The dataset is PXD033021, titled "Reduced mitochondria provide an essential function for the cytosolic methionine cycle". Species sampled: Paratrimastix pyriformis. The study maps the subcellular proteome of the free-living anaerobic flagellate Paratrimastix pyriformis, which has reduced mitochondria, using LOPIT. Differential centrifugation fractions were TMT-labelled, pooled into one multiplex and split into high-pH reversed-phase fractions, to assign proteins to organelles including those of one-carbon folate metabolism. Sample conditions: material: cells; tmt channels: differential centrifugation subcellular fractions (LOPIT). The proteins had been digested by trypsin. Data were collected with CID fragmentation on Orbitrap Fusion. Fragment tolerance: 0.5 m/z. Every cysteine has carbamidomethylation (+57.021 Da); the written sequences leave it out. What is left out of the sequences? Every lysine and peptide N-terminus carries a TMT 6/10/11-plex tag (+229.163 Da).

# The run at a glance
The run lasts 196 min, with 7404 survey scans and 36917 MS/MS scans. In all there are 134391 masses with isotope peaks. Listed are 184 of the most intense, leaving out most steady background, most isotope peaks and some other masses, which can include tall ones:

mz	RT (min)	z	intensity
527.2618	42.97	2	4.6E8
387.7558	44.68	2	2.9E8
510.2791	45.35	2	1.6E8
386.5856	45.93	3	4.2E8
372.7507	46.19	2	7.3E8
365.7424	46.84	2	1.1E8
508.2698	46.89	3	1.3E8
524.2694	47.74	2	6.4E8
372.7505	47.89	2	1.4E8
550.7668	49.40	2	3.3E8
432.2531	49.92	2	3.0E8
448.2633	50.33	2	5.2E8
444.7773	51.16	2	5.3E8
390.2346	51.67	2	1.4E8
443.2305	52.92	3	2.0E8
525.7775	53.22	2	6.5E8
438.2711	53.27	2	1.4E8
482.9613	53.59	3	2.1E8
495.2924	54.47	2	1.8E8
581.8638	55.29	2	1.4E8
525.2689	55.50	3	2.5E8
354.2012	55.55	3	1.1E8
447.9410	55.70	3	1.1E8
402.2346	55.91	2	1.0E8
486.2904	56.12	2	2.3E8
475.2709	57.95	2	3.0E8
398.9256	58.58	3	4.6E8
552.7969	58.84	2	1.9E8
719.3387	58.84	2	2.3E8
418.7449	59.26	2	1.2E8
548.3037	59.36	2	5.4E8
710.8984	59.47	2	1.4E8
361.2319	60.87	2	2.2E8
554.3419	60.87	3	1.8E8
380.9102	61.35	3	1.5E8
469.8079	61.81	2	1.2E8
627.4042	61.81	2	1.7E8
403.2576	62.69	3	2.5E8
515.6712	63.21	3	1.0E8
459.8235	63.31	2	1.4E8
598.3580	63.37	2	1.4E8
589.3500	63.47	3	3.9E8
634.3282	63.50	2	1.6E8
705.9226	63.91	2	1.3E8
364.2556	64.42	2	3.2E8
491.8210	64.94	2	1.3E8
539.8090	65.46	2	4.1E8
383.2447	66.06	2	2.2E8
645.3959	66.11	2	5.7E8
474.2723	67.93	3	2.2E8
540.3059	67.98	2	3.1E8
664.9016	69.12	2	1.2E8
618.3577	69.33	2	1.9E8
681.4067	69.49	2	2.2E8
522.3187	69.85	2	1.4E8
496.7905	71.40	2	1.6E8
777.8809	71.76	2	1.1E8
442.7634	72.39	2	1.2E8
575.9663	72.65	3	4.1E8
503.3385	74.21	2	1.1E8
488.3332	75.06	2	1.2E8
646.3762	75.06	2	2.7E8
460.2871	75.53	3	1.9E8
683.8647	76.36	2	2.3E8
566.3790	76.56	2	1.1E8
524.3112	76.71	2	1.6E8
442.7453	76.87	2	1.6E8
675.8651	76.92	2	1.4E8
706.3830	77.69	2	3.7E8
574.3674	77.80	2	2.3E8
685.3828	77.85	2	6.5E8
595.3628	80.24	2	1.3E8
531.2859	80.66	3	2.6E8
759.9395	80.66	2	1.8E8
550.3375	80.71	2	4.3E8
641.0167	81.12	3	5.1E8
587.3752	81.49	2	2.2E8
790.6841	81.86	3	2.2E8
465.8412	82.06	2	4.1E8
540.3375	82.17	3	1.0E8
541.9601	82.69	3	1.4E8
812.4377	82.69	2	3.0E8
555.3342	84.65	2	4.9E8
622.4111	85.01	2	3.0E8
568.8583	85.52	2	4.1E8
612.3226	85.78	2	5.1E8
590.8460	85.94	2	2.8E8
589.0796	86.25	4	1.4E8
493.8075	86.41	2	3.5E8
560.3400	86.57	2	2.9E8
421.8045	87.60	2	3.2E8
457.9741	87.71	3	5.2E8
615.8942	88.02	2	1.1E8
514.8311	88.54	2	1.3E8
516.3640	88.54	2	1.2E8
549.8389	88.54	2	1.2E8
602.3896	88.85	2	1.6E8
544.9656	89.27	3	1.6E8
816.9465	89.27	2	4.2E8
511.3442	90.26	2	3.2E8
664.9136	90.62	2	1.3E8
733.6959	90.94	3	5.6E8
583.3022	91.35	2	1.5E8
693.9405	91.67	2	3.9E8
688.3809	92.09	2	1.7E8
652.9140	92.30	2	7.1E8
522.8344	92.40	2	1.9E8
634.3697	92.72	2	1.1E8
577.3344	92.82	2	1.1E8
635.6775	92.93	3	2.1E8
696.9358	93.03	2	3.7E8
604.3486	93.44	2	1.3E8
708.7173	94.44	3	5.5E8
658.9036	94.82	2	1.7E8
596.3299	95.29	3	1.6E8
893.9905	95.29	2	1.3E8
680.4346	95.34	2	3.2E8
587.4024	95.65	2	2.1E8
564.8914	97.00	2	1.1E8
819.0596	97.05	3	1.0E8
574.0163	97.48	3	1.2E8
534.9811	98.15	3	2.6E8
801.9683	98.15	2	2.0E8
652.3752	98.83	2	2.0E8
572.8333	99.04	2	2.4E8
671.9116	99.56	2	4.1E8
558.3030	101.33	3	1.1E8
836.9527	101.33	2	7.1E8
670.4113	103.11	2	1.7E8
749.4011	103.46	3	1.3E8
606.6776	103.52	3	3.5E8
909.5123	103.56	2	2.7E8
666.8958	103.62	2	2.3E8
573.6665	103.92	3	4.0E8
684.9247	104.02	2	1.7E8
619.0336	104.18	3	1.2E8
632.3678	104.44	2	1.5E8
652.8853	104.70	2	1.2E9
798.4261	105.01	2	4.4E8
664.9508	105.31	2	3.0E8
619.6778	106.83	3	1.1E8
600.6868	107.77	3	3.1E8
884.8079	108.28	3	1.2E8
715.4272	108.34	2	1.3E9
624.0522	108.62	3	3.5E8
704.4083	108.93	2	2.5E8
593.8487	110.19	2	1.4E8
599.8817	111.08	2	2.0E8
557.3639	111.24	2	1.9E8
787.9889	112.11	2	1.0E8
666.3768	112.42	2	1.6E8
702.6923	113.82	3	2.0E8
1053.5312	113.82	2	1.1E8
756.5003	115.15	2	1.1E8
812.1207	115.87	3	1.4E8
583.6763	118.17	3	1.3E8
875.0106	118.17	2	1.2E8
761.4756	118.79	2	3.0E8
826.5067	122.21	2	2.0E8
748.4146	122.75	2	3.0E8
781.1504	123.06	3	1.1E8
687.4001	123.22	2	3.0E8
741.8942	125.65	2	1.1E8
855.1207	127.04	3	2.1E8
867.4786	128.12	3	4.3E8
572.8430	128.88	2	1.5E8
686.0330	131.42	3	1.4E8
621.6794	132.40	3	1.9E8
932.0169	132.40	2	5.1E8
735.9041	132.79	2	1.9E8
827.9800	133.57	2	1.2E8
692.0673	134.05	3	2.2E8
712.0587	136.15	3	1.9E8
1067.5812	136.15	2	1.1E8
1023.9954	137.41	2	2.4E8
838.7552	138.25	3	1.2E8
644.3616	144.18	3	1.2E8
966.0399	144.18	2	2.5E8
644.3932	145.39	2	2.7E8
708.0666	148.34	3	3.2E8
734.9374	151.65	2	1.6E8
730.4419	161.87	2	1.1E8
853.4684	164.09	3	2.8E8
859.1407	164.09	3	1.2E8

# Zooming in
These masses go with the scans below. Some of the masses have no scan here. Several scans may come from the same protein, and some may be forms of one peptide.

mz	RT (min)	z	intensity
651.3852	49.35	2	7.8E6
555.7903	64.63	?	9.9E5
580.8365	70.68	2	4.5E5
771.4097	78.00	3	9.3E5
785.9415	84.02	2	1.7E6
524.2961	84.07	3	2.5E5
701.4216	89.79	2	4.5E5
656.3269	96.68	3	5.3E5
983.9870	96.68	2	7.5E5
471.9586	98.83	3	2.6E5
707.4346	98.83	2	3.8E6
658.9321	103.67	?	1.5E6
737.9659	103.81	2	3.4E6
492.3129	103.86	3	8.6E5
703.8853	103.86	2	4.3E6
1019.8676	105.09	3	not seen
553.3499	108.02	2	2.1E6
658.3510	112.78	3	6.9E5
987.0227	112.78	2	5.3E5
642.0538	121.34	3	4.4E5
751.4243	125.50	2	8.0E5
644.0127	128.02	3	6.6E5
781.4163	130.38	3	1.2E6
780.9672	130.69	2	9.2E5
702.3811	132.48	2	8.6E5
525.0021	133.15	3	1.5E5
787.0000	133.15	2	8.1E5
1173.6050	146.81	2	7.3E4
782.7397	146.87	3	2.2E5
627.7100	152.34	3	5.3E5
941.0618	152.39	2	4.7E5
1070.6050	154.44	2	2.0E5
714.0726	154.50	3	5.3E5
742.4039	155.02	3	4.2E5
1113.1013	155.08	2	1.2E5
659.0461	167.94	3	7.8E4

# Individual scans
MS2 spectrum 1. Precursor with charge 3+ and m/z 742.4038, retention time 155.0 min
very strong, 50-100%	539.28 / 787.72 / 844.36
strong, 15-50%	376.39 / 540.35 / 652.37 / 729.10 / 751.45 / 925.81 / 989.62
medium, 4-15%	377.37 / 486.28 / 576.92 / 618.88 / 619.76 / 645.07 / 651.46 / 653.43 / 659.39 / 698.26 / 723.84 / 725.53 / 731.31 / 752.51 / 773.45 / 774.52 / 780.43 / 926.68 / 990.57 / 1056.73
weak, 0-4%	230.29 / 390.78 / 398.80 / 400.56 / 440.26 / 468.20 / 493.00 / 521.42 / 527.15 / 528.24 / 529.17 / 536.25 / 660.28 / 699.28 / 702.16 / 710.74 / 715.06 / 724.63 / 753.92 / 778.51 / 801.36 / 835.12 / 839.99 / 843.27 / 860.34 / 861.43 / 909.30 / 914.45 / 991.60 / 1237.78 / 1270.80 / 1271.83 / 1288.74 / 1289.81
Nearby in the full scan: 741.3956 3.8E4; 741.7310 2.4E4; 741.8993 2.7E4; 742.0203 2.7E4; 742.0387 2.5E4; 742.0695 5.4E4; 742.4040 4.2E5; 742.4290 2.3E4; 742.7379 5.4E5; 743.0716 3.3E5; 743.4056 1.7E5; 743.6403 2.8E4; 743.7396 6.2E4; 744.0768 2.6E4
Explained peaks:
y1 or y4 2+: 376.39
b7-H2O 2+: 486.28
y2: 539.28
y2 isotope: 540.35
y8 2+: 618.88
y3: 652.37
y3 isotope: 653.43
b11-H2O 2+: 729.10
y4: 751.45
y4 isotope: 752.51
b5: 773.45
b5 isotope: 774.52
b12 2+: 787.72
b13 2+: 844.36
b14 2+: 925.81
b7: 989.62
b7 isotope: 990.57
b10: 1288.74
b10 isotope: 1289.81
Best candidate: ALDMLSEPDSWVLYK
Assignment confidence: 0.99
Alternative assignments: none

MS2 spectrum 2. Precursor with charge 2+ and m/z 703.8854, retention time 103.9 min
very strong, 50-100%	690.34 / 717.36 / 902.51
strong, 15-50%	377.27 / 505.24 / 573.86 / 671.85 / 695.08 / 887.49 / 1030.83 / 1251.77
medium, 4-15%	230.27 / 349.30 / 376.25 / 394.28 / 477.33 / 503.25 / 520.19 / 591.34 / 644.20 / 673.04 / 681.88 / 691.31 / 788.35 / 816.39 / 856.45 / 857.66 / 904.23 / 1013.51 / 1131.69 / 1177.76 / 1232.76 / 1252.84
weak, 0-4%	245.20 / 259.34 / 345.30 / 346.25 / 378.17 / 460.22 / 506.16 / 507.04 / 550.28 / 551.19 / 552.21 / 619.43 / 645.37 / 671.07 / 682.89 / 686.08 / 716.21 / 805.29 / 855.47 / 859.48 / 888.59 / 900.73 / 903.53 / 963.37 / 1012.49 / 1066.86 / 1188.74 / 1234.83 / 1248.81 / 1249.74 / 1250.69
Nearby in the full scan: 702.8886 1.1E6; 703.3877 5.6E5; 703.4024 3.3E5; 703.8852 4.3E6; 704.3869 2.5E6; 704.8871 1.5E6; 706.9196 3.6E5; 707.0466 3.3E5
Explained peaks:
a1: 349.30
b1: 377.27
b1 isotope: 378.17
a2: 477.33
y4-NH3: 503.25
b2: 505.24
b2 isotope: 506.16
y4: 520.19
y5: 591.34
y6: 690.34
y6 isotope: 691.31
precursor-H2O 2+: 695.08
b4: 717.36
b5: 816.39
a6: 859.48
b6: 887.49
b6 isotope: 888.59
y8: 902.51
y8 isotope: 903.53
y9-H2O: 1012.49
y9-NH3: 1013.51
b8: 1131.69
b9: 1232.76
Best candidate: FQPDVAPFTR
Assignment confidence: 0.99
Alternative assignments: none

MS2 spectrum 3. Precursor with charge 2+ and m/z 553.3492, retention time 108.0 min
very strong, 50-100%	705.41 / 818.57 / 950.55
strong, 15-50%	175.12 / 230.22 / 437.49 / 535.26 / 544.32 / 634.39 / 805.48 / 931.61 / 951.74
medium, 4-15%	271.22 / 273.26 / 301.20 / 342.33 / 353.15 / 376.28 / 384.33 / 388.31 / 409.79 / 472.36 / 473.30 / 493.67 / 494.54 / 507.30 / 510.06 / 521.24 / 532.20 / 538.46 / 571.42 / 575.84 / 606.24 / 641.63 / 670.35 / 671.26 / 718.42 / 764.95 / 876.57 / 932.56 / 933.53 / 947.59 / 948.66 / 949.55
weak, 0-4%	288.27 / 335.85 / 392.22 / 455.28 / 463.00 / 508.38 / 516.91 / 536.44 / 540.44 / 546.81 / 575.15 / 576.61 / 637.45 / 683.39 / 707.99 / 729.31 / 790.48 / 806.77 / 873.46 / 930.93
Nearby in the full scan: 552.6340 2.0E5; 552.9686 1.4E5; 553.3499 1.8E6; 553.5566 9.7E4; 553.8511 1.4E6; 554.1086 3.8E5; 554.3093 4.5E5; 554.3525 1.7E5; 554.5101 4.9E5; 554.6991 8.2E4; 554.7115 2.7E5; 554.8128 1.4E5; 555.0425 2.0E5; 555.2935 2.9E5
Explained peaks:
y1: 175.12
y2-NH3: 271.22
a1: 273.26
y2: 288.27
b1: 301.20
y3-NH3: 384.33
b2: 388.31
y4-NH3: 455.28
y4: 472.36
a3: 507.30
b3: 535.26
b3 isotope: 536.44
precursor-H2O 2+: 544.32
y5: 571.42
b4: 634.39
b5: 705.41
y6: 718.42
a6: 790.48
y7: 805.48
b6: 818.57
b7: 931.61
b7 isotope: 932.56
Best candidate: ASFVALIR
Assignment confidence: 0.99
Alternative assignments: none

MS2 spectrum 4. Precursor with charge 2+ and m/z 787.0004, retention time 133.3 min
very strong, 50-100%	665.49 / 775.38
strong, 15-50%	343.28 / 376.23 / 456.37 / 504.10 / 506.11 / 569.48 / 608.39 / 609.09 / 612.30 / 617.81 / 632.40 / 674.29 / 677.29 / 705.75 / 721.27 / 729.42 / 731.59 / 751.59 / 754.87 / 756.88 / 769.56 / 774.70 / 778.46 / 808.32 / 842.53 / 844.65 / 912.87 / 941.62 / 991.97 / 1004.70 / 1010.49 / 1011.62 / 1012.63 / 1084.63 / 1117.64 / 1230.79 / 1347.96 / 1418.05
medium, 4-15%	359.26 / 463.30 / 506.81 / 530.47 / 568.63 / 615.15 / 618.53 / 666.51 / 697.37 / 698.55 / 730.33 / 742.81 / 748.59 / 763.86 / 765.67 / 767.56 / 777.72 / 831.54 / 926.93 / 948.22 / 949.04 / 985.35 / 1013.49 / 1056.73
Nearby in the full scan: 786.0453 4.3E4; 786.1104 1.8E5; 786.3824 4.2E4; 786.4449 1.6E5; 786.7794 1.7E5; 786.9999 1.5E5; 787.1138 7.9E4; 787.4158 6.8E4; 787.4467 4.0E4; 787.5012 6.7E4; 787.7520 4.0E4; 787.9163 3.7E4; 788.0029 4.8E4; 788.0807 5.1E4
Explained peaks:
b1: 343.28
y1-NH3: 359.26
y1: 376.23
b2: 456.37
b3: 569.48
y3: 632.40
b4: 729.42
y4: 731.59
b5: 842.53
y5: 844.65
b6: 941.62
y6: 1004.70
y7: 1117.64
y8: 1230.79
Best candidate: LLLCLVQQK
Assignment confidence: 0.99
Alternative assignments: none

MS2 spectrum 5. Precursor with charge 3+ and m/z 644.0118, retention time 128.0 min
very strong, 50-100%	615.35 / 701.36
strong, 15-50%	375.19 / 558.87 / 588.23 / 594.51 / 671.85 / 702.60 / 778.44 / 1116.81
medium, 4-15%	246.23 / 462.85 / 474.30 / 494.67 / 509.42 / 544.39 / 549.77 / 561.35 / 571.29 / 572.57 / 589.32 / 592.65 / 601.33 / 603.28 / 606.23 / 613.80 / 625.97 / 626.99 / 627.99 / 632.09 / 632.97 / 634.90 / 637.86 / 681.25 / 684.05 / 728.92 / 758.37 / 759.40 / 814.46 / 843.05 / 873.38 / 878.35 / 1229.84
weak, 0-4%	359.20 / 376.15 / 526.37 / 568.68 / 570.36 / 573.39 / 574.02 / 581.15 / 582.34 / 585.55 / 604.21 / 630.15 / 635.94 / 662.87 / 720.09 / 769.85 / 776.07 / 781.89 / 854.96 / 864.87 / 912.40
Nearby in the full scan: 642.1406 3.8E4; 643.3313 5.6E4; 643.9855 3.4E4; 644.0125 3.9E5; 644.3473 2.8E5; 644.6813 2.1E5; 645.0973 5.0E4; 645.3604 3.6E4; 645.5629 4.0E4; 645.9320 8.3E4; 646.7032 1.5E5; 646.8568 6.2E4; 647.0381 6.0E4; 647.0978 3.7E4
Explained peaks:
y2: 246.23
y3: 375.19
y3 isotope: 376.15
y4: 474.30
b6 2+: 494.67
b2-H2O: 526.37
b2: 544.39
b7 2+: 558.87
y5-H2O: 570.36
y5-NH3: 571.29
y5: 588.23
y5 isotope: 589.32
b8-H2O 2+: 606.23
b8 2+: 615.35
b9 2+: 671.85
y6: 701.36
b10 2+: 728.92
b4: 758.37
b4 isotope: 759.40
b11 2+: 778.44
y7: 814.46
b12 2+: 843.05
b5: 873.38
Best candidate: QWTLDDQLLNVEAR
Assignment confidence: 0.99
Alternative assignments: none

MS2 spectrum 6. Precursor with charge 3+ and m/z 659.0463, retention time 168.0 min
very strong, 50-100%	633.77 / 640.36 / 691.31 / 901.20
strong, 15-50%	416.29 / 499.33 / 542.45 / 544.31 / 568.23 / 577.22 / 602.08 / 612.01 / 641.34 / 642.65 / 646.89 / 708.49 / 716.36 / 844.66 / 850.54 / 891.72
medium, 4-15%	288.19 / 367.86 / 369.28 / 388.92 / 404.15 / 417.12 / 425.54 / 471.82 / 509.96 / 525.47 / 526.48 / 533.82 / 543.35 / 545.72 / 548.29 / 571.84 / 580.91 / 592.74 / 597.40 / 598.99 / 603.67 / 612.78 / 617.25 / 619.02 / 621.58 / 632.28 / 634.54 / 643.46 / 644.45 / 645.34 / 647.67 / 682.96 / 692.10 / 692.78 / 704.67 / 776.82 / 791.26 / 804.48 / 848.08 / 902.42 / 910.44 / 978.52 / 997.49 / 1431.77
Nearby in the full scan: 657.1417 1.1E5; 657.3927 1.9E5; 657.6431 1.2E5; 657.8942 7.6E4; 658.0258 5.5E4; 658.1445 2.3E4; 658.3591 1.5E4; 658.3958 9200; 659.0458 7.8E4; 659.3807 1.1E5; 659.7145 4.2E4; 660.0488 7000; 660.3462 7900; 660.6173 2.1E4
Explained peaks:
y2: 288.19
b5 2+: 369.28
y3: 416.29
y3 isotope: 417.12
a3 or b7 2+: 499.33
b8-H2O 2+: 533.82
y4: 544.31
b10-H2O 2+: 633.77
b4: 640.36
b4 isotope: 641.34
y5: 691.31
y6: 804.48
b13 2+: 844.66
b6: 850.54
b14 2+: 901.20
y8: 978.52
b7: 997.49
b11: 1431.77
Best candidate: EAPLPLFSSLFQQIR
Assignment confidence: 0.99
Alternative assignments: none

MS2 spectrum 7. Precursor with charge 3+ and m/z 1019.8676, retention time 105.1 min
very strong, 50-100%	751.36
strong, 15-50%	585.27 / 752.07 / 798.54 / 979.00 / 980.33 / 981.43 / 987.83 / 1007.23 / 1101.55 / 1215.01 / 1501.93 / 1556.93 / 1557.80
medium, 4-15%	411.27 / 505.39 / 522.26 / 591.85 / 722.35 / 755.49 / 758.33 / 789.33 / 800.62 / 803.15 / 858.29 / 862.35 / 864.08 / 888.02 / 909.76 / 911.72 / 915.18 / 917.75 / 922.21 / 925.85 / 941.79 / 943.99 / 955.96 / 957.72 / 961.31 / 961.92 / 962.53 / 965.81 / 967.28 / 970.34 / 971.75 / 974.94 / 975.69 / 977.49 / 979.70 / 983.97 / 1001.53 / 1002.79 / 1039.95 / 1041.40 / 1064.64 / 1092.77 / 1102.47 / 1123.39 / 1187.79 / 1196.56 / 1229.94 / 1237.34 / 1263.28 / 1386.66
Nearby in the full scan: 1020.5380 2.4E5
Explained peaks:
y5: 585.27
y14 2+: 751.36
y7: 755.49
b17 2+: 975.69
y19 2+: 979.00
y9: 980.33
y9 isotope: 981.43
y21 2+: 1092.77
b8: 1101.55
b8 isotope: 1102.47
b22 2+: 1237.34
b11: 1386.66
y14: 1501.93
b13: 1556.93
b13 isotope: 1557.80
Best candidate: YQAPGQQVPMGGLPPQAQPQGLPQGQR
Assignment confidence: 0.90
Alternative assignments: none

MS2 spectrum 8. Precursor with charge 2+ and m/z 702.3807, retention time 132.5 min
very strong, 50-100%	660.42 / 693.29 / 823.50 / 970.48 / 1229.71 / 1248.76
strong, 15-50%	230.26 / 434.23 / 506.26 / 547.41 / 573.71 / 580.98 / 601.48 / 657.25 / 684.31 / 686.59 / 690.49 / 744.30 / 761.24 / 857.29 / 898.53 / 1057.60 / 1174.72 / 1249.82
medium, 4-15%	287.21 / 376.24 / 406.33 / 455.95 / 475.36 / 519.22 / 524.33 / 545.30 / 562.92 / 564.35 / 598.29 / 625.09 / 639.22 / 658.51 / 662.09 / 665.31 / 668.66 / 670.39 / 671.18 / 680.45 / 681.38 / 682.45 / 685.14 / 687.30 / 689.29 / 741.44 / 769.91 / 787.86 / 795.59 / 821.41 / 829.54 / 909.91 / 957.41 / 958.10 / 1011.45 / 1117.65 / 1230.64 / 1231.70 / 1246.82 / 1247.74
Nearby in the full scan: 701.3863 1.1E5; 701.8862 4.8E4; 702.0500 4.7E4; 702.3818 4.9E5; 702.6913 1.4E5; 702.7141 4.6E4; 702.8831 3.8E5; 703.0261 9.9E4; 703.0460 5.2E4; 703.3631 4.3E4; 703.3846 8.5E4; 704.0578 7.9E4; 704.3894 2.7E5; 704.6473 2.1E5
Explained peaks:
b1: 287.21
a2: 406.33
y4 or b2: 434.23
b3: 547.41
y5-NH3: 564.35
b4: 660.42
precursor-H2O 2+: 693.29
y6: 744.30
b5: 823.50
y7: 857.29
y8: 970.48
b7: 1057.60
y9: 1117.65
b9: 1229.71
b9 isotope: 1230.64
Best candidate: GFLLYFSGDR
Assignment confidence: 0.99
Alternative assignments: none

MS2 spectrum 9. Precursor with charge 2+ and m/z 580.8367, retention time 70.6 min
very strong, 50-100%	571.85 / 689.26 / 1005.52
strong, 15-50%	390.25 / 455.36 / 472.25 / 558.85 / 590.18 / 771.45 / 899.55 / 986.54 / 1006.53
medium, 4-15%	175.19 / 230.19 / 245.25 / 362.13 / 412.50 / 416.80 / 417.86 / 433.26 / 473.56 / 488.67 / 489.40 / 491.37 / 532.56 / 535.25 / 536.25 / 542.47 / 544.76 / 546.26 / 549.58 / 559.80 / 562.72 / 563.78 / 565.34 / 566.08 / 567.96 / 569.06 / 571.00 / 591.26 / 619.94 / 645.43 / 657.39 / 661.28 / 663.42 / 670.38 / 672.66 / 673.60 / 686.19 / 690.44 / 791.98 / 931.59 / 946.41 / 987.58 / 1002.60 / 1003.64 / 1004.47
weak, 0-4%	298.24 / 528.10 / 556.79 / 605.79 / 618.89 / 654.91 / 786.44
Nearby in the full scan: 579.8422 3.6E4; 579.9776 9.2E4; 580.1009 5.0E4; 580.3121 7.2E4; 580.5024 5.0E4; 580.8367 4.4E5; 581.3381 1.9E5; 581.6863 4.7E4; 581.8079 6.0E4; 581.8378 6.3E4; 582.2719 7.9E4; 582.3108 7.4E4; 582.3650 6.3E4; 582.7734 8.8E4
Explained peaks:
y1: 175.19
a1: 362.13
b1: 390.25
y4-NH3: 455.36
y4: 472.25
b2: 491.37
precursor-H2O 2+: 571.85
b3: 590.18
b3 isotope: 591.26
y6: 670.38
b4: 689.26
b4 isotope: 690.44
y7: 771.45
b5: 786.44
b6: 899.55
b7: 986.54
b7 isotope: 987.58
Best candidate: CTVVPLSR
Assignment confidence: 0.99
Alternative assignments: none

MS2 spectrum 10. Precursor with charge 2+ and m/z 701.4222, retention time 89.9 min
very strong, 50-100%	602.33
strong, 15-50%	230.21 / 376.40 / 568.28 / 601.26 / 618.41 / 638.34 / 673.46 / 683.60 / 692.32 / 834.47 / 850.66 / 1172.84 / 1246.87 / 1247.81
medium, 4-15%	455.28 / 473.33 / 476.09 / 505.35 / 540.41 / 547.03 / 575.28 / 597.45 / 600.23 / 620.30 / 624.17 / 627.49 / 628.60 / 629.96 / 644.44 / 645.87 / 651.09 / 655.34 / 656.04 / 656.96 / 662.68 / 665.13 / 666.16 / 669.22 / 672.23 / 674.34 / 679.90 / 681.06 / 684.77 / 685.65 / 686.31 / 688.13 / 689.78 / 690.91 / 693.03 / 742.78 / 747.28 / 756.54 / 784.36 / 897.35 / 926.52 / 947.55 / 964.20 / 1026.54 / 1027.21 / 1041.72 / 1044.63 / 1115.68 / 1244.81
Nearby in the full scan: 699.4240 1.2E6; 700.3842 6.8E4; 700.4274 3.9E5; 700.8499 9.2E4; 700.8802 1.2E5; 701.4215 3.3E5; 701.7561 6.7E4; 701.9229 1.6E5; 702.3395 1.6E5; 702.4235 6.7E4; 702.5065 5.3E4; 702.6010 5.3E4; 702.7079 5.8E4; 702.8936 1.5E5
Explained peaks:
y1: 376.40
b3: 455.28
y2: 505.35
a4: 540.41
b4: 568.28
y3-H2O: 600.23
y3-NH3: 601.26
y3: 618.41
b5: 655.34
precursor-H2O 2+: 692.32
y4: 747.28
b6: 784.36
y5: 834.47
b7: 897.35
y6: 947.55
b8: 1026.54
y8: 1115.68
Best candidate: GPALSELEK
Assignment confidence: 0.99
Alternative assignments: none

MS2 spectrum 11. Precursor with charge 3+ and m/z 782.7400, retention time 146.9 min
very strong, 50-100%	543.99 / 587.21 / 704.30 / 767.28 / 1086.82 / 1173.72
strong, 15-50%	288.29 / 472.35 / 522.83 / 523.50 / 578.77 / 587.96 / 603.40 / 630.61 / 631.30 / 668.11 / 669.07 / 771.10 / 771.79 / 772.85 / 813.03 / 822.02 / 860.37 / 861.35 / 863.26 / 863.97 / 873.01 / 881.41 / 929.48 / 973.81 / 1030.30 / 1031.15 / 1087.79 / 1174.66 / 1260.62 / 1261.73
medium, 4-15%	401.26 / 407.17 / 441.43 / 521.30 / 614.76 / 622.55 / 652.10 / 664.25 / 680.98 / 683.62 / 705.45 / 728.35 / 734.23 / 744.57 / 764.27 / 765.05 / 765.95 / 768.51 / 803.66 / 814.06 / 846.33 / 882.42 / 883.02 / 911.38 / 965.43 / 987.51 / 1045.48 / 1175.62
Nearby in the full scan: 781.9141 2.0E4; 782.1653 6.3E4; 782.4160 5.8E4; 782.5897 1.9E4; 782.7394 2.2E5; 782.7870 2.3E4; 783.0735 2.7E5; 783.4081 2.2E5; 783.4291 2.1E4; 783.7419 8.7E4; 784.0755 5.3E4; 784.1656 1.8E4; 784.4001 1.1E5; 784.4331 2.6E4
Explained peaks:
y2: 288.29
y3: 401.26
y4: 472.35
b3: 521.30
y10 2+: 543.99
y11 2+: 587.21
y5: 603.40
b9 2+: 631.30
y12 2+: 652.10
y6: 704.30
y6 isotope: 705.45
b5: 767.28
y7: 803.66
b13-H2O 2+: 813.03
b13 2+: 822.02
y8: 860.37
y8 isotope: 861.35
b6: 881.41
b6 isotope: 882.42
b16 2+: 973.81
b17 2+ or y18 2+: 1030.30
b18 2+: 1086.82
y11 or b8: 1173.72
b9: 1260.62
b9 isotope: 1261.73
Best candidate: GYAFVNYESPEGVTMALLR
Assignment confidence: 0.99
Alternative assignments: none

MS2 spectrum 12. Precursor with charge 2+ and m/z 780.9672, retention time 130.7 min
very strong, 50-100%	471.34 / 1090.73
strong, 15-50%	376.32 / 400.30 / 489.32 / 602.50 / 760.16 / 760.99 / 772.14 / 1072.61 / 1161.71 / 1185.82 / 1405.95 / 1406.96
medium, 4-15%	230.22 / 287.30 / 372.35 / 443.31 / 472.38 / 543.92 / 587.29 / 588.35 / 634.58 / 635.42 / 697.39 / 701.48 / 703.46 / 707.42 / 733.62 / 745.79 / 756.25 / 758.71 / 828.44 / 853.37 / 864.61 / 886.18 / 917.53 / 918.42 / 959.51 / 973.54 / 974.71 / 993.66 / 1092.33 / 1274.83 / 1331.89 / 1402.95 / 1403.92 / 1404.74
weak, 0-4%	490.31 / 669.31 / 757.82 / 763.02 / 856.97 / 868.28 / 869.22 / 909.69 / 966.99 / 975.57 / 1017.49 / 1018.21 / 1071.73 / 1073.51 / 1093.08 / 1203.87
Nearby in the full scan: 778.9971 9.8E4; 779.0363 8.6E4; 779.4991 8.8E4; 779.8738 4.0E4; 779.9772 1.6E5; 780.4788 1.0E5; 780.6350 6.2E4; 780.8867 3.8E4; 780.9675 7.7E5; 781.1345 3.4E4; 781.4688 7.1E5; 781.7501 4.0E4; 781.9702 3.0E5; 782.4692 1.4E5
Explained peaks:
b1: 287.30
a2: 372.35
y1: 376.32
b2: 400.30
a3: 443.31
b3: 471.34
y2: 489.32
y2 isotope: 490.31
y3: 602.50
b5: 697.39
y4: 733.62
precursor-H2O 2+: 772.14
b6: 828.44
y5: 864.61
b7: 959.51
y6: 993.66
b8: 1072.61
b8 isotope: 1073.51
y7: 1090.73
y8: 1161.71
b9: 1185.82
y9: 1274.83
Best candidate: GLAPEMMLLK
Assignment confidence: 0.99
Alternative assignments: none

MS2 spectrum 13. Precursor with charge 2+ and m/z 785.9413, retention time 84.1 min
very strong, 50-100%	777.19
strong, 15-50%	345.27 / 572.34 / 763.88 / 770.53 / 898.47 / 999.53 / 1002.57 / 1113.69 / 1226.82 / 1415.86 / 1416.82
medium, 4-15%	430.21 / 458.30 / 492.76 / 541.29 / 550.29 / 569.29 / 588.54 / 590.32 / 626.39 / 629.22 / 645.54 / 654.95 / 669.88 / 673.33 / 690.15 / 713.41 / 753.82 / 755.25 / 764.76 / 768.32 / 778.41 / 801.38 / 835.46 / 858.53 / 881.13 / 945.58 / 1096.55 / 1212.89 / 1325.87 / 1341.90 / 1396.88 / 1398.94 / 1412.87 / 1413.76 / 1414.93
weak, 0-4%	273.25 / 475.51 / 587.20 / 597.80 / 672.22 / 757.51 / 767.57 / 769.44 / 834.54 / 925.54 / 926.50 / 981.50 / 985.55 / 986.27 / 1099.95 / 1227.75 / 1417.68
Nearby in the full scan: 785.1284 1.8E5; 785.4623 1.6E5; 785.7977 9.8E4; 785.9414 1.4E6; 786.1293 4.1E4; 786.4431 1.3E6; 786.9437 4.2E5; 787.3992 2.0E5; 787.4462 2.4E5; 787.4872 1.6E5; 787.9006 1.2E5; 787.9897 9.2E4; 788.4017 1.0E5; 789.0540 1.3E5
Explained peaks:
b1: 345.27
b2: 458.30
y5: 569.29
b3: 572.34
y6: 626.39
a4: 645.54
b4: 673.33
y7: 713.41
y8: 770.53
precursor-H2O 2+: 777.19
b5: 801.38
b6: 858.53
y9: 898.47
b7: 945.58
y10-H2O: 981.50
b8-NH3: 985.55
y10: 999.53
b8: 1002.57
y11-NH3: 1096.55
y11: 1113.69
b10: 1212.89
y12: 1226.82
y12 isotope: 1227.75
b11: 1325.87
b12: 1396.88
Best candidate: DLNTQGSGPLLAR
Assignment confidence: 0.99
Alternative assignments: none

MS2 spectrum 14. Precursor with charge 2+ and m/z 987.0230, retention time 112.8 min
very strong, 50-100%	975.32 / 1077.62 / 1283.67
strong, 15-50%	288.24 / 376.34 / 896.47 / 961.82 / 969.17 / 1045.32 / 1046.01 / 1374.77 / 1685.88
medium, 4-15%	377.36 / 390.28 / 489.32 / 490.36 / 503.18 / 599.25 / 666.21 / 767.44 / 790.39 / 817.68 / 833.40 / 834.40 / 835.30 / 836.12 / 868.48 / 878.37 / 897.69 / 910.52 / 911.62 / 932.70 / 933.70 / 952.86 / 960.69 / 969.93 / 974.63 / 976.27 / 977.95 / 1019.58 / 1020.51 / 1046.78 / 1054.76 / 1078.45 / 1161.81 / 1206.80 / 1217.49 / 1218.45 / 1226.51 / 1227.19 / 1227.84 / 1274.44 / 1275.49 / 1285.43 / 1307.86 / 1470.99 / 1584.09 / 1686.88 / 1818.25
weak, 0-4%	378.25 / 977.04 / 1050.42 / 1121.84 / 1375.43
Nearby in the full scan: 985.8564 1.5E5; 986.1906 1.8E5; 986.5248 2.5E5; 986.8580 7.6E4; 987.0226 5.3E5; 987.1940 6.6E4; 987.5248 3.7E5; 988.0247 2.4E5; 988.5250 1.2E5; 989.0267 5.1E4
Explained peaks:
y2: 288.24
b1: 390.28
b2: 503.18
y5: 599.25
b3: 666.21
b4: 767.44
a5: 868.48
b5-H2O: 878.37
b5: 896.47
precursor-H2O 2+: 977.95
b7: 1050.42
y11: 1077.62
y11 isotope: 1078.45
y12: 1206.80
y13: 1307.86
b11: 1374.77
b14: 1685.88
b14 isotope: 1686.88
Best candidate: CLYTEPGPAGVPVDLR
Assignment confidence: 0.99
Alternative assignments: none

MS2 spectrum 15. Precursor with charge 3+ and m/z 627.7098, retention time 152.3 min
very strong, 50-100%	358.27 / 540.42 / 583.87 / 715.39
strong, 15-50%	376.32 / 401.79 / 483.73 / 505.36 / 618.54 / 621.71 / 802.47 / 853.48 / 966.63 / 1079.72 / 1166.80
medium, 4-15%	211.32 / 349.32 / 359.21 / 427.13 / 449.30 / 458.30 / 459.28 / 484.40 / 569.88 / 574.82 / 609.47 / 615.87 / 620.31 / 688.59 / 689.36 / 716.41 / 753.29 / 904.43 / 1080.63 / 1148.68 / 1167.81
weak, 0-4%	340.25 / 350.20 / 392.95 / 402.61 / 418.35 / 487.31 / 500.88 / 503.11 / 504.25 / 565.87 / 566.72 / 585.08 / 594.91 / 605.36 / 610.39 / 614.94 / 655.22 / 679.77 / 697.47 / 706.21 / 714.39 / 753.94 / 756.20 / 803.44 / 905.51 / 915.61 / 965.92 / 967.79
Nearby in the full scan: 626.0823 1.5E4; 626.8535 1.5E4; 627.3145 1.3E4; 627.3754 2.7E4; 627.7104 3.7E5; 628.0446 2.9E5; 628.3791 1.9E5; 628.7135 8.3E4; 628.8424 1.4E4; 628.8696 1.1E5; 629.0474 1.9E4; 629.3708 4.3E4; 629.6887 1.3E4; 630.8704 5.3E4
Explained peaks:
a1: 349.32
y1-H2O or y4 2+: 358.27
y1: 376.32
y5 2+: 401.79
y6-H2O 2+: 449.30
y6 2+ or b2-H2O: 458.30
b6 2+: 483.73
y2-H2O: 487.31
y2: 505.36
b7 2+: 540.42
b8-H2O 2+: 574.82
b8 2+: 583.87
b3: 605.36
y3: 618.54
precursor-H2O 3+: 621.71
y4-H2O: 697.47
y4: 715.39
y4 isotope: 716.41
y5: 802.47
y5 isotope: 803.44
b5: 853.48
y6: 915.61
b6: 966.63
b6 isotope: 967.79
b7: 1079.72
b7 isotope: 1080.63
b8-H2O: 1148.68
b8: 1166.80
b8 isotope: 1167.81
Best candidate: FVETFILSPIEK
Assignment confidence: 0.99
Alternative assignments: none

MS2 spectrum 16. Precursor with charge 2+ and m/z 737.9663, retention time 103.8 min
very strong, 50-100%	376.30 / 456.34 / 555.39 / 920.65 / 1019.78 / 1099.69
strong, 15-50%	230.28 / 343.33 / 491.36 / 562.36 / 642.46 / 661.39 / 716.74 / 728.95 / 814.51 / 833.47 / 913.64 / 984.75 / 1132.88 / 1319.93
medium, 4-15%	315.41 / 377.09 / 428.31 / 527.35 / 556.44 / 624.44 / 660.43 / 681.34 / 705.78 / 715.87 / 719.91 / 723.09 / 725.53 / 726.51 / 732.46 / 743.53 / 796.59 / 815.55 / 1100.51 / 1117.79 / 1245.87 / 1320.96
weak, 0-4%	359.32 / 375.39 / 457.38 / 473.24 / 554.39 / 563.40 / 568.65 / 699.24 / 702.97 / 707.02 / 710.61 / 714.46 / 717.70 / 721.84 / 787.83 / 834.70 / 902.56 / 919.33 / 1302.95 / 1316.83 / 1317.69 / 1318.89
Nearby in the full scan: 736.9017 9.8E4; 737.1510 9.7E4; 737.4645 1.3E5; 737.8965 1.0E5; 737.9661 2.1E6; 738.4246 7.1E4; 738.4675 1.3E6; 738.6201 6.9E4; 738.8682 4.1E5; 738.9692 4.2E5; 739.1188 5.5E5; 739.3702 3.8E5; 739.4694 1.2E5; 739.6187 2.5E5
Explained peaks:
a1: 315.41
b1: 343.33
y1-NH3: 359.32
y1: 376.30
a2: 428.31
b2: 456.34
b2 isotope: 457.38
y2-H2O: 473.24
y2: 491.36
a3: 527.35
b3: 555.39
b3 isotope: 556.44
y3: 562.36
y3 isotope: 563.40
b4-H2O: 624.44
b4: 642.46
y4: 661.39
y5-H2O: 714.46
b5-H2O: 725.53
precursor-H2O 2+: 728.95
y5: 732.46
b5: 743.53
b6-H2O: 796.59
b6: 814.51
y6: 833.47
y7-H2O: 902.56
b7: 913.64
y7: 920.65
b8: 984.75
y8: 1019.78
b9: 1099.69
b9 isotope: 1100.51
y9: 1132.88
Best candidate: LLVSTAVADK
Assignment confidence: 0.99
Alternative assignments: none

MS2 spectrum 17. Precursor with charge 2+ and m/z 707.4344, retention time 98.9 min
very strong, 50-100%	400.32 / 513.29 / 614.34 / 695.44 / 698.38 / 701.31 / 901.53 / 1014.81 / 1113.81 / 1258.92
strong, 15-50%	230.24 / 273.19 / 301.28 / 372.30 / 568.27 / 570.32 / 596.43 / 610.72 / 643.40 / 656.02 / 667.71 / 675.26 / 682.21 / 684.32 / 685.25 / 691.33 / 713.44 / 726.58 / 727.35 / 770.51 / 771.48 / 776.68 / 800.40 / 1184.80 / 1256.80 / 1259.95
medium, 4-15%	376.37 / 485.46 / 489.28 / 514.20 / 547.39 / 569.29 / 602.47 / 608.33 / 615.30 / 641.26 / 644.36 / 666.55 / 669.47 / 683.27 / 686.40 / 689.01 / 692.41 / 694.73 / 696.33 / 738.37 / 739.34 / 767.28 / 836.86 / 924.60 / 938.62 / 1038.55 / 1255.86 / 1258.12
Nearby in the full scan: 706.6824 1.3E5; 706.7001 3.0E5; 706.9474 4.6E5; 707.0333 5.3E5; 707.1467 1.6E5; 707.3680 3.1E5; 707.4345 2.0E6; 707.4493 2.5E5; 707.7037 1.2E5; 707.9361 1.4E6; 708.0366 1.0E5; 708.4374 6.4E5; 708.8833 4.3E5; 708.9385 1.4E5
Explained peaks:
a1: 273.19
b1: 301.28
a2: 372.30
b2: 400.32
a3: 485.46
b3: 513.29
b3 isotope: 514.20
y5: 547.39
b4-H2O: 596.43
b4: 614.34
b4 isotope: 615.30
y7-NH3: 684.32
b5-H2O: 695.44
b5-H2O isotope: 696.33
precursor-H2O 2+: 698.38
y7: 701.31
b5: 713.44
y8: 800.40
y9: 901.53
b8: 938.62
y10: 1014.81
y11: 1113.81
Best candidate: AVITVPGATSLR
Assignment confidence: 0.99
Alternative assignments: none

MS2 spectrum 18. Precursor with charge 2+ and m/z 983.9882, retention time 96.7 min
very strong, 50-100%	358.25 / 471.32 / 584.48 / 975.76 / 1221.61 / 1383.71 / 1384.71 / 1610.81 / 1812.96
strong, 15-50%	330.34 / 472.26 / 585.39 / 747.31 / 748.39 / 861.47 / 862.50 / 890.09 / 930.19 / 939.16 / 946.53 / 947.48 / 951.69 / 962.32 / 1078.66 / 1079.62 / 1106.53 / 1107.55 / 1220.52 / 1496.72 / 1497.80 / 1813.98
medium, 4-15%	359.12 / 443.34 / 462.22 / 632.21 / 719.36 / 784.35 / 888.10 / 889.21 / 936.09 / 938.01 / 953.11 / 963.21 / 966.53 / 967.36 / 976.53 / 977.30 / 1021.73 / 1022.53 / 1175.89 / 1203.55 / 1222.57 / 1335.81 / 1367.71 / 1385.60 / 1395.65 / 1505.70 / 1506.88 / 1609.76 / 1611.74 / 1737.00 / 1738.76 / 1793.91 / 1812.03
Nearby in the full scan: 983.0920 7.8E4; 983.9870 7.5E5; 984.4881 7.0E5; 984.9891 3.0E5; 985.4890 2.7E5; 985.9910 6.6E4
Explained peaks:
a1: 330.34
b1: 358.25
b1 isotope: 359.12
a2: 443.34
y4: 462.22
b2: 471.32
b2 isotope: 472.26
b3: 584.48
b3 isotope: 585.39
y6: 632.21
b4: 747.31
b4 isotope: 748.39
b5: 861.47
b5 isotope: 862.50
y9: 946.53
b7: 1078.66
y10: 1106.53
y11-NH3: 1203.55
y11: 1220.52
y12: 1383.71
y13: 1496.72
b11: 1505.70
y14: 1609.76
Best candidate: QLLYNCGPCGLTEGR
Assignment confidence: 0.99
Alternative assignments: none

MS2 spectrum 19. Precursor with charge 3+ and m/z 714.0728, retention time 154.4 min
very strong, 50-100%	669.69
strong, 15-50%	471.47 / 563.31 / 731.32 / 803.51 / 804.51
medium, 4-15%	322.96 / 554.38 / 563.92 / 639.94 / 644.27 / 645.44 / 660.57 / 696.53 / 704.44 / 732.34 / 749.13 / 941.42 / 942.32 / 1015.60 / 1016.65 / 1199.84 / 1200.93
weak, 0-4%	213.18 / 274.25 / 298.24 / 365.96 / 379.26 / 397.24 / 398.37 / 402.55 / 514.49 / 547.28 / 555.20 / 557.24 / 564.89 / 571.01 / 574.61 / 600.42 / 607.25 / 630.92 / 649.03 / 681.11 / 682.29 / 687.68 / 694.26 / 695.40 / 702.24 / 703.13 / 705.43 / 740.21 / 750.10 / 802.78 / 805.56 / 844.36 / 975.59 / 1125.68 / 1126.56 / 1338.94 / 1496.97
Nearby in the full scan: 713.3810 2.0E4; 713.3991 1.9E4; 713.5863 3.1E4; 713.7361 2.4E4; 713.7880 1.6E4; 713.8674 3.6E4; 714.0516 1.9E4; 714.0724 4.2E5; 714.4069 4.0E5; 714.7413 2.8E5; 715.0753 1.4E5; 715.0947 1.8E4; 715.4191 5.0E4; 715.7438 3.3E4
Explained peaks:
y5 2+: 322.96
y8 2+: 471.47
y4: 547.28
y10-H2O 2+: 554.38
b3: 557.24
y10 2+: 563.31
b9 2+: 600.42
b10-H2O 2+: 639.94
y5: 644.27
b10 2+: 649.03
y12-H2O 2+: 660.57
y12 2+: 669.69
b11-H2O 2+: 696.53
b4: 704.44
y6: 731.32
y6 isotope: 732.34
b12 2+: 749.13
b5: 803.51
b5 isotope: 804.51
y8: 941.42
y8 isotope: 942.32
b7: 1015.60
b7 isotope: 1016.65
y10: 1125.68
y10 isotope: 1126.56
b9: 1199.84
b9 isotope: 1200.93
Best candidate: LTLFVPDPSPISPPFQR
Assignment confidence: 0.99
Alternative assignments: none

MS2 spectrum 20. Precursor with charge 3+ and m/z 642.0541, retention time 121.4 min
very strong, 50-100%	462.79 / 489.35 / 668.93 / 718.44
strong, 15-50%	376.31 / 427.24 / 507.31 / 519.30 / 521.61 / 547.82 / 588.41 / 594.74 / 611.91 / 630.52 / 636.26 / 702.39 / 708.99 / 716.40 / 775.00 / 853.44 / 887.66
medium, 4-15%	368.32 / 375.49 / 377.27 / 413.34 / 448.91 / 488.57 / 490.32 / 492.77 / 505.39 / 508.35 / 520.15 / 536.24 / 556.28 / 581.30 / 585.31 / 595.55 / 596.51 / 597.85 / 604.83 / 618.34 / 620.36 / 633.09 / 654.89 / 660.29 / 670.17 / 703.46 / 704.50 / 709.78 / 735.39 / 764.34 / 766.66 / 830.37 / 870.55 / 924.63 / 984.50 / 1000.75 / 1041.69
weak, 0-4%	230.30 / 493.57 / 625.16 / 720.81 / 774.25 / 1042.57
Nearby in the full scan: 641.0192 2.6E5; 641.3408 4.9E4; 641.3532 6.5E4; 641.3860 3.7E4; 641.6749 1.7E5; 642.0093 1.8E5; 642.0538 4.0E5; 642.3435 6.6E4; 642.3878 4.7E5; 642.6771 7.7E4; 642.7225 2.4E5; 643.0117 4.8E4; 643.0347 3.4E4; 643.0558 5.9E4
Explained peaks:
y1: 376.31
y1 isotope: 377.27
b5 2+: 427.24
b6 2+: 462.79
y2: 489.35
y2 isotope: 490.32
b7 2+: 519.30
y8 2+: 536.24
b8 2+: 547.82
b3: 585.31
y3: 588.41
y9 2+: 604.83
b9 2+: 611.91
precursor-H2O 3+: 636.26
b10 2+: 668.93
y4: 702.39
y4 isotope: 703.46
b4: 716.40
b11 2+: 718.44
b12 2+: 775.00
y5: 830.37
b5: 853.44
y6-NH3: 870.55
y6: 887.66
b6: 924.63
y7: 1000.75
Best candidate: LELMHALGQNVLK
Assignment confidence: 0.99
Alternative assignments: none

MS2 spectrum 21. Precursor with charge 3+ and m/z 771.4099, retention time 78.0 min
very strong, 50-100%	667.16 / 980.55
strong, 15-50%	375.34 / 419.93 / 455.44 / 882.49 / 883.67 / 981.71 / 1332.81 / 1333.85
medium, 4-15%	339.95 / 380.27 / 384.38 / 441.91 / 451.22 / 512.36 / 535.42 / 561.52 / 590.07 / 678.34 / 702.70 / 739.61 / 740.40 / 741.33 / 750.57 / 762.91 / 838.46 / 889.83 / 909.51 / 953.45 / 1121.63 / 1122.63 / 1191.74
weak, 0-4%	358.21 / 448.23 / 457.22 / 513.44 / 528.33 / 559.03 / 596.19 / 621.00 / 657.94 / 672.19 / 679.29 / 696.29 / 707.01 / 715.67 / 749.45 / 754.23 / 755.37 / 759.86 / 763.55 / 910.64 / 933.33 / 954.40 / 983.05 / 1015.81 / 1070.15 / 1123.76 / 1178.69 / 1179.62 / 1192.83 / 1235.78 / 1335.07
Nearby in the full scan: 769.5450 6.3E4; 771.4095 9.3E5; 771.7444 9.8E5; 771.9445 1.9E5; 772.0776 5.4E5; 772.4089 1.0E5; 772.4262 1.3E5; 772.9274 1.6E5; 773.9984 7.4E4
Explained peaks:
b2: 358.21
b8 2+: 419.93
y3: 448.23
b3 or b9 2+: 455.44
b4: 512.36
b4 isotope: 513.44
y4: 535.42
y10 2+: 561.52
y11 2+: 590.07
y13 2+: 667.16
y14 2+: 702.70
b7-H2O: 749.45
b8: 838.46
y7: 882.49
y7 isotope: 883.67
b9: 909.51
b9 isotope: 910.64
y8: 953.45
b10: 980.55
b10 isotope: 981.71
y10: 1121.63
y10 isotope: 1122.63
y11: 1178.69
y11 isotope: 1179.62
b13: 1191.74
b13 isotope: 1192.83
y12: 1235.78
y13: 1332.81
y13 isotope: 1333.85
Best candidate: AGPGPSAAAAPGGPAAPLHSLCR
Assignment confidence: 0.99
Alternative assignments: none

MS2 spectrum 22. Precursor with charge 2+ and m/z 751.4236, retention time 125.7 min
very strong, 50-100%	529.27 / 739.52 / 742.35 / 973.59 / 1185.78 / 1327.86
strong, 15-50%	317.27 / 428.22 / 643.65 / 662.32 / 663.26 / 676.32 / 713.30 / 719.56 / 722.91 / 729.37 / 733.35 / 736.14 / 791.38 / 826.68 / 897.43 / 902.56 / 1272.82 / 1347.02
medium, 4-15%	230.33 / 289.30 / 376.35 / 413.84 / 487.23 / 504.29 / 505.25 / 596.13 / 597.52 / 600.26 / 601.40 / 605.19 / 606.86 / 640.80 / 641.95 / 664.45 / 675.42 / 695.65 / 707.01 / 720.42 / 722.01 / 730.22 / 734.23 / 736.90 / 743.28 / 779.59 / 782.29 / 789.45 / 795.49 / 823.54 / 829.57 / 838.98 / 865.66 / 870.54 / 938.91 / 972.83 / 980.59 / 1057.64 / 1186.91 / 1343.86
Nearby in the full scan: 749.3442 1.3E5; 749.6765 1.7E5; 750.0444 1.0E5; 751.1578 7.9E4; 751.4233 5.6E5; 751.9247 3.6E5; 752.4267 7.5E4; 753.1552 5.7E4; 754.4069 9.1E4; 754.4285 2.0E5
Explained peaks:
a1: 289.30
b1: 317.27
y4-NH3 or y9 2+: 487.23
y4: 504.29
b3: 529.27
b4: 600.26
y5: 605.19
y6: 676.32
b5: 713.30
precursor-H2O 2+: 742.35
y7: 789.45
b6: 826.68
b7: 897.43
y8: 902.56
y9: 973.59
b8-H2O: 980.59
y11: 1185.78
y11 isotope: 1186.91
b11: 1327.86
Best candidate: SPDALIATLTDR
Assignment confidence: 0.99
Alternative assignments: none

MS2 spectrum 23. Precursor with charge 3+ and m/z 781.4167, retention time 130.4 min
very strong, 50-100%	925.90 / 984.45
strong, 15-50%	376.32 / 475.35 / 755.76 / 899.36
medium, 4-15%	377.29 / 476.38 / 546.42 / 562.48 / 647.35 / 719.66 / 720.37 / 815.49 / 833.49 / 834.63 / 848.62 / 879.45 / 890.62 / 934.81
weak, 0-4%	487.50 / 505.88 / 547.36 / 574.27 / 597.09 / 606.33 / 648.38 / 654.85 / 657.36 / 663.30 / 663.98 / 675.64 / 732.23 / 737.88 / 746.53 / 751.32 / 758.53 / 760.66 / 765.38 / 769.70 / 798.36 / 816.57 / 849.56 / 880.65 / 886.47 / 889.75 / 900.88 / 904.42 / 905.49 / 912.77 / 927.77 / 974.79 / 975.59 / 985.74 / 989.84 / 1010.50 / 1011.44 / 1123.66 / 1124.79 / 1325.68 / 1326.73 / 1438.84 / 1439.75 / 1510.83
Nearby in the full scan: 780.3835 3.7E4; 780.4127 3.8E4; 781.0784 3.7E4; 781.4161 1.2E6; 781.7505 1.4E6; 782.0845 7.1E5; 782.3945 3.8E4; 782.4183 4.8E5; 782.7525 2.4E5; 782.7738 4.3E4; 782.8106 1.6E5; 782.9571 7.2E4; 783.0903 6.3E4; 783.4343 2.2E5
Explained peaks:
y1: 376.32
y1 isotope: 377.29
y2: 475.35
y2 isotope: 476.38
y3: 546.42
y3 isotope: 547.36
b9 2+: 562.48
b11 2+: 663.30
b13 2+: 755.76
y5-H2O: 758.53
y6-H2O: 815.49
y6-H2O isotope: 816.57
y6: 833.49
b15 2+: 848.62
b7: 879.45
b7 isotope: 880.65
b16 2+: 899.36
y7: 904.42
y7 isotope: 905.49
b17-H2O 2+: 925.90
b17 2+: 934.81
b18 2+: 984.45
b8: 1010.50
b8 isotope: 1011.44
b9: 1123.66
b9 isotope: 1124.79
b11: 1325.68
b11 isotope: 1326.73
Best candidate: GEASTGFMLSDLAGETAVK
Assignment confidence: 0.99
Alternative assignments: none

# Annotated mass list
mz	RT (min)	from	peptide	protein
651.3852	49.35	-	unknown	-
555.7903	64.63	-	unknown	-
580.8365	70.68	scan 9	CTVVPLSR	HECT E3 ubiquitin ligase (A0ABQ8UTH5)
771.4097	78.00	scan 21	AGPGPSAAAAPGGPAAPLHSLCR	HECT E3 ubiquitin ligase (A0ABQ8UTH5)
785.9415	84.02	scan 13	DLNTQGSGPLLAR	Zinc-binding protein (A0ABQ8U238)
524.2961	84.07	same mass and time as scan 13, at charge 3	DLNTQGSGPLLAR	Zinc-binding protein (A0ABQ8U238)
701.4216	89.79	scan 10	GPALSELEK	HECT E3 ubiquitin ligase (A0ABQ8UTH5)
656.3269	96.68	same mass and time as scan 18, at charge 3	QLLYNCGPCGLTEGR	HECT E3 ubiquitin ligase (A0ABQ8UTH5)
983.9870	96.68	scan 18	QLLYNCGPCGLTEGR	HECT E3 ubiquitin ligase (A0ABQ8UTH5)
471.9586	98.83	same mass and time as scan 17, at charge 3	AVITVPGATSLR	HECT E3 ubiquitin ligase (A0ABQ8UTH5)
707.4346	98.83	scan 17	AVITVPGATSLR	HECT E3 ubiquitin ligase (A0ABQ8UTH5)
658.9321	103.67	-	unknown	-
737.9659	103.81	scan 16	LLVSTAVADK	HECT E3 ubiquitin ligase (A0ABQ8UTH5)
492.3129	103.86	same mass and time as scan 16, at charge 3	LLVSTAVADK	HECT E3 ubiquitin ligase (A0ABQ8UTH5)
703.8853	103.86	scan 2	FQPDVAPFTR	HECT E3 ubiquitin ligase (A0ABQ8UTH5)
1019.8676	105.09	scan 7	YQAPGQQVPMGGLPPQAQPQGLPQGQR	Nuclear transport factor 2 (A0ABQ8UTJ8)
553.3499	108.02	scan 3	ASFVALIR	HECT E3 ubiquitin ligase (A0ABQ8UTH5)
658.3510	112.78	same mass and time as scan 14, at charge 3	CLYTEPGPAGVPVDLR	HECT E3 ubiquitin ligase (A0ABQ8UTH5)
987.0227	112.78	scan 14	CLYTEPGPAGVPVDLR	HECT E3 ubiquitin ligase (A0ABQ8UTH5)
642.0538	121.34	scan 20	LELMHALGQNVLK	HECT E3 ubiquitin ligase (A0ABQ8UTH5)
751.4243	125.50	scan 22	SPDALIATLTDR	HECT E3 ubiquitin ligase (A0ABQ8UTH5)
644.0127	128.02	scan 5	QWTLDDQLLNVEAR	Nuclear transport factor 2 (A0ABQ8UTJ8)
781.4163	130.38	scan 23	GEASTGFMLSDLAGETAVK	HECT E3 ubiquitin ligase (A0ABQ8UTH5)
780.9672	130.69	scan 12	GLAPEMMLLK	Zinc-binding protein (A0ABQ8U238)
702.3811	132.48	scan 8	GFLLYFSGDR	HECT E3 ubiquitin ligase (A0ABQ8UTH5)
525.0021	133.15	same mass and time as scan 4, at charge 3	LLLCLVQQK	Zinc-binding protein (A0ABQ8U238)
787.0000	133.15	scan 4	LLLCLVQQK	Zinc-binding protein (A0ABQ8U238)
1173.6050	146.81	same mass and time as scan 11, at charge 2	GYAFVNYESPEGVTMALLR	Nuclear transport factor 2 (A0ABQ8UTJ8)
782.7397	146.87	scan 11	GYAFVNYESPEGVTMALLR	Nuclear transport factor 2 (A0ABQ8UTJ8)
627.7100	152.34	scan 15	FVETFILSPIEK	Nuclear transport factor 2 (A0ABQ8UTJ8)
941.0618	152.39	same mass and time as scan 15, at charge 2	FVETFILSPIEK	Nuclear transport factor 2 (A0ABQ8UTJ8)
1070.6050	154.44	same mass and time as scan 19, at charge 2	LTLFVPDPSPISPPFQR	START domain-containing protein (A0ABQ8UIT5)
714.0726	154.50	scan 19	LTLFVPDPSPISPPFQR	START domain-containing protein (A0ABQ8UIT5)
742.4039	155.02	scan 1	ALDMLSEPDSWVLYK	START domain-containing protein (A0ABQ8UIT5)
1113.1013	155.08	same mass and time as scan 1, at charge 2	ALDMLSEPDSWVLYK	START domain-containing protein (A0ABQ8UIT5)
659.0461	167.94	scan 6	EAPLPLFSSLFQQIR	HECT E3 ubiquitin ligase (A0ABQ8UTH5)

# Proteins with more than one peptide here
- Scans 1 and 19: 2 peptides of START domain-containing protein (PAPYR_4934, A0ABQ8UIT5). These scans cover residues 6-37 of its 240 residues.
- Scans 2, 3, 6, 8, 9, 10, 14, 16, 17, 18, 20, 21, 22 and 23: 14 peptides of HECT E3 ubiquitin ligase (PAPYR_1323, A0ABQ8UTH5). These scans cover residues 44-62, 89-101, 135-144, 223-237, 870-877, 1279-1287, 1537-1548, 1970-1992, 2519-2534, 2659-2668, 2727-2744, 3218-3232 and 3799-3810 of its 5162 residues.
- Scans 4, 12 and 13: 3 peptides of Zinc-binding protein (PAPYR_12301, A0ABQ8U238). These scans cover residues 144-153, 170-182 and 230-238 of its 516 residues.
- Scans 5, 7, 11 and 15: 4 peptides of Nuclear transport factor 2 (PAPYR_1340, A0ABQ8UTJ8). These scans cover residues 99-110, 328-360 and 378-404 of its 470 residues.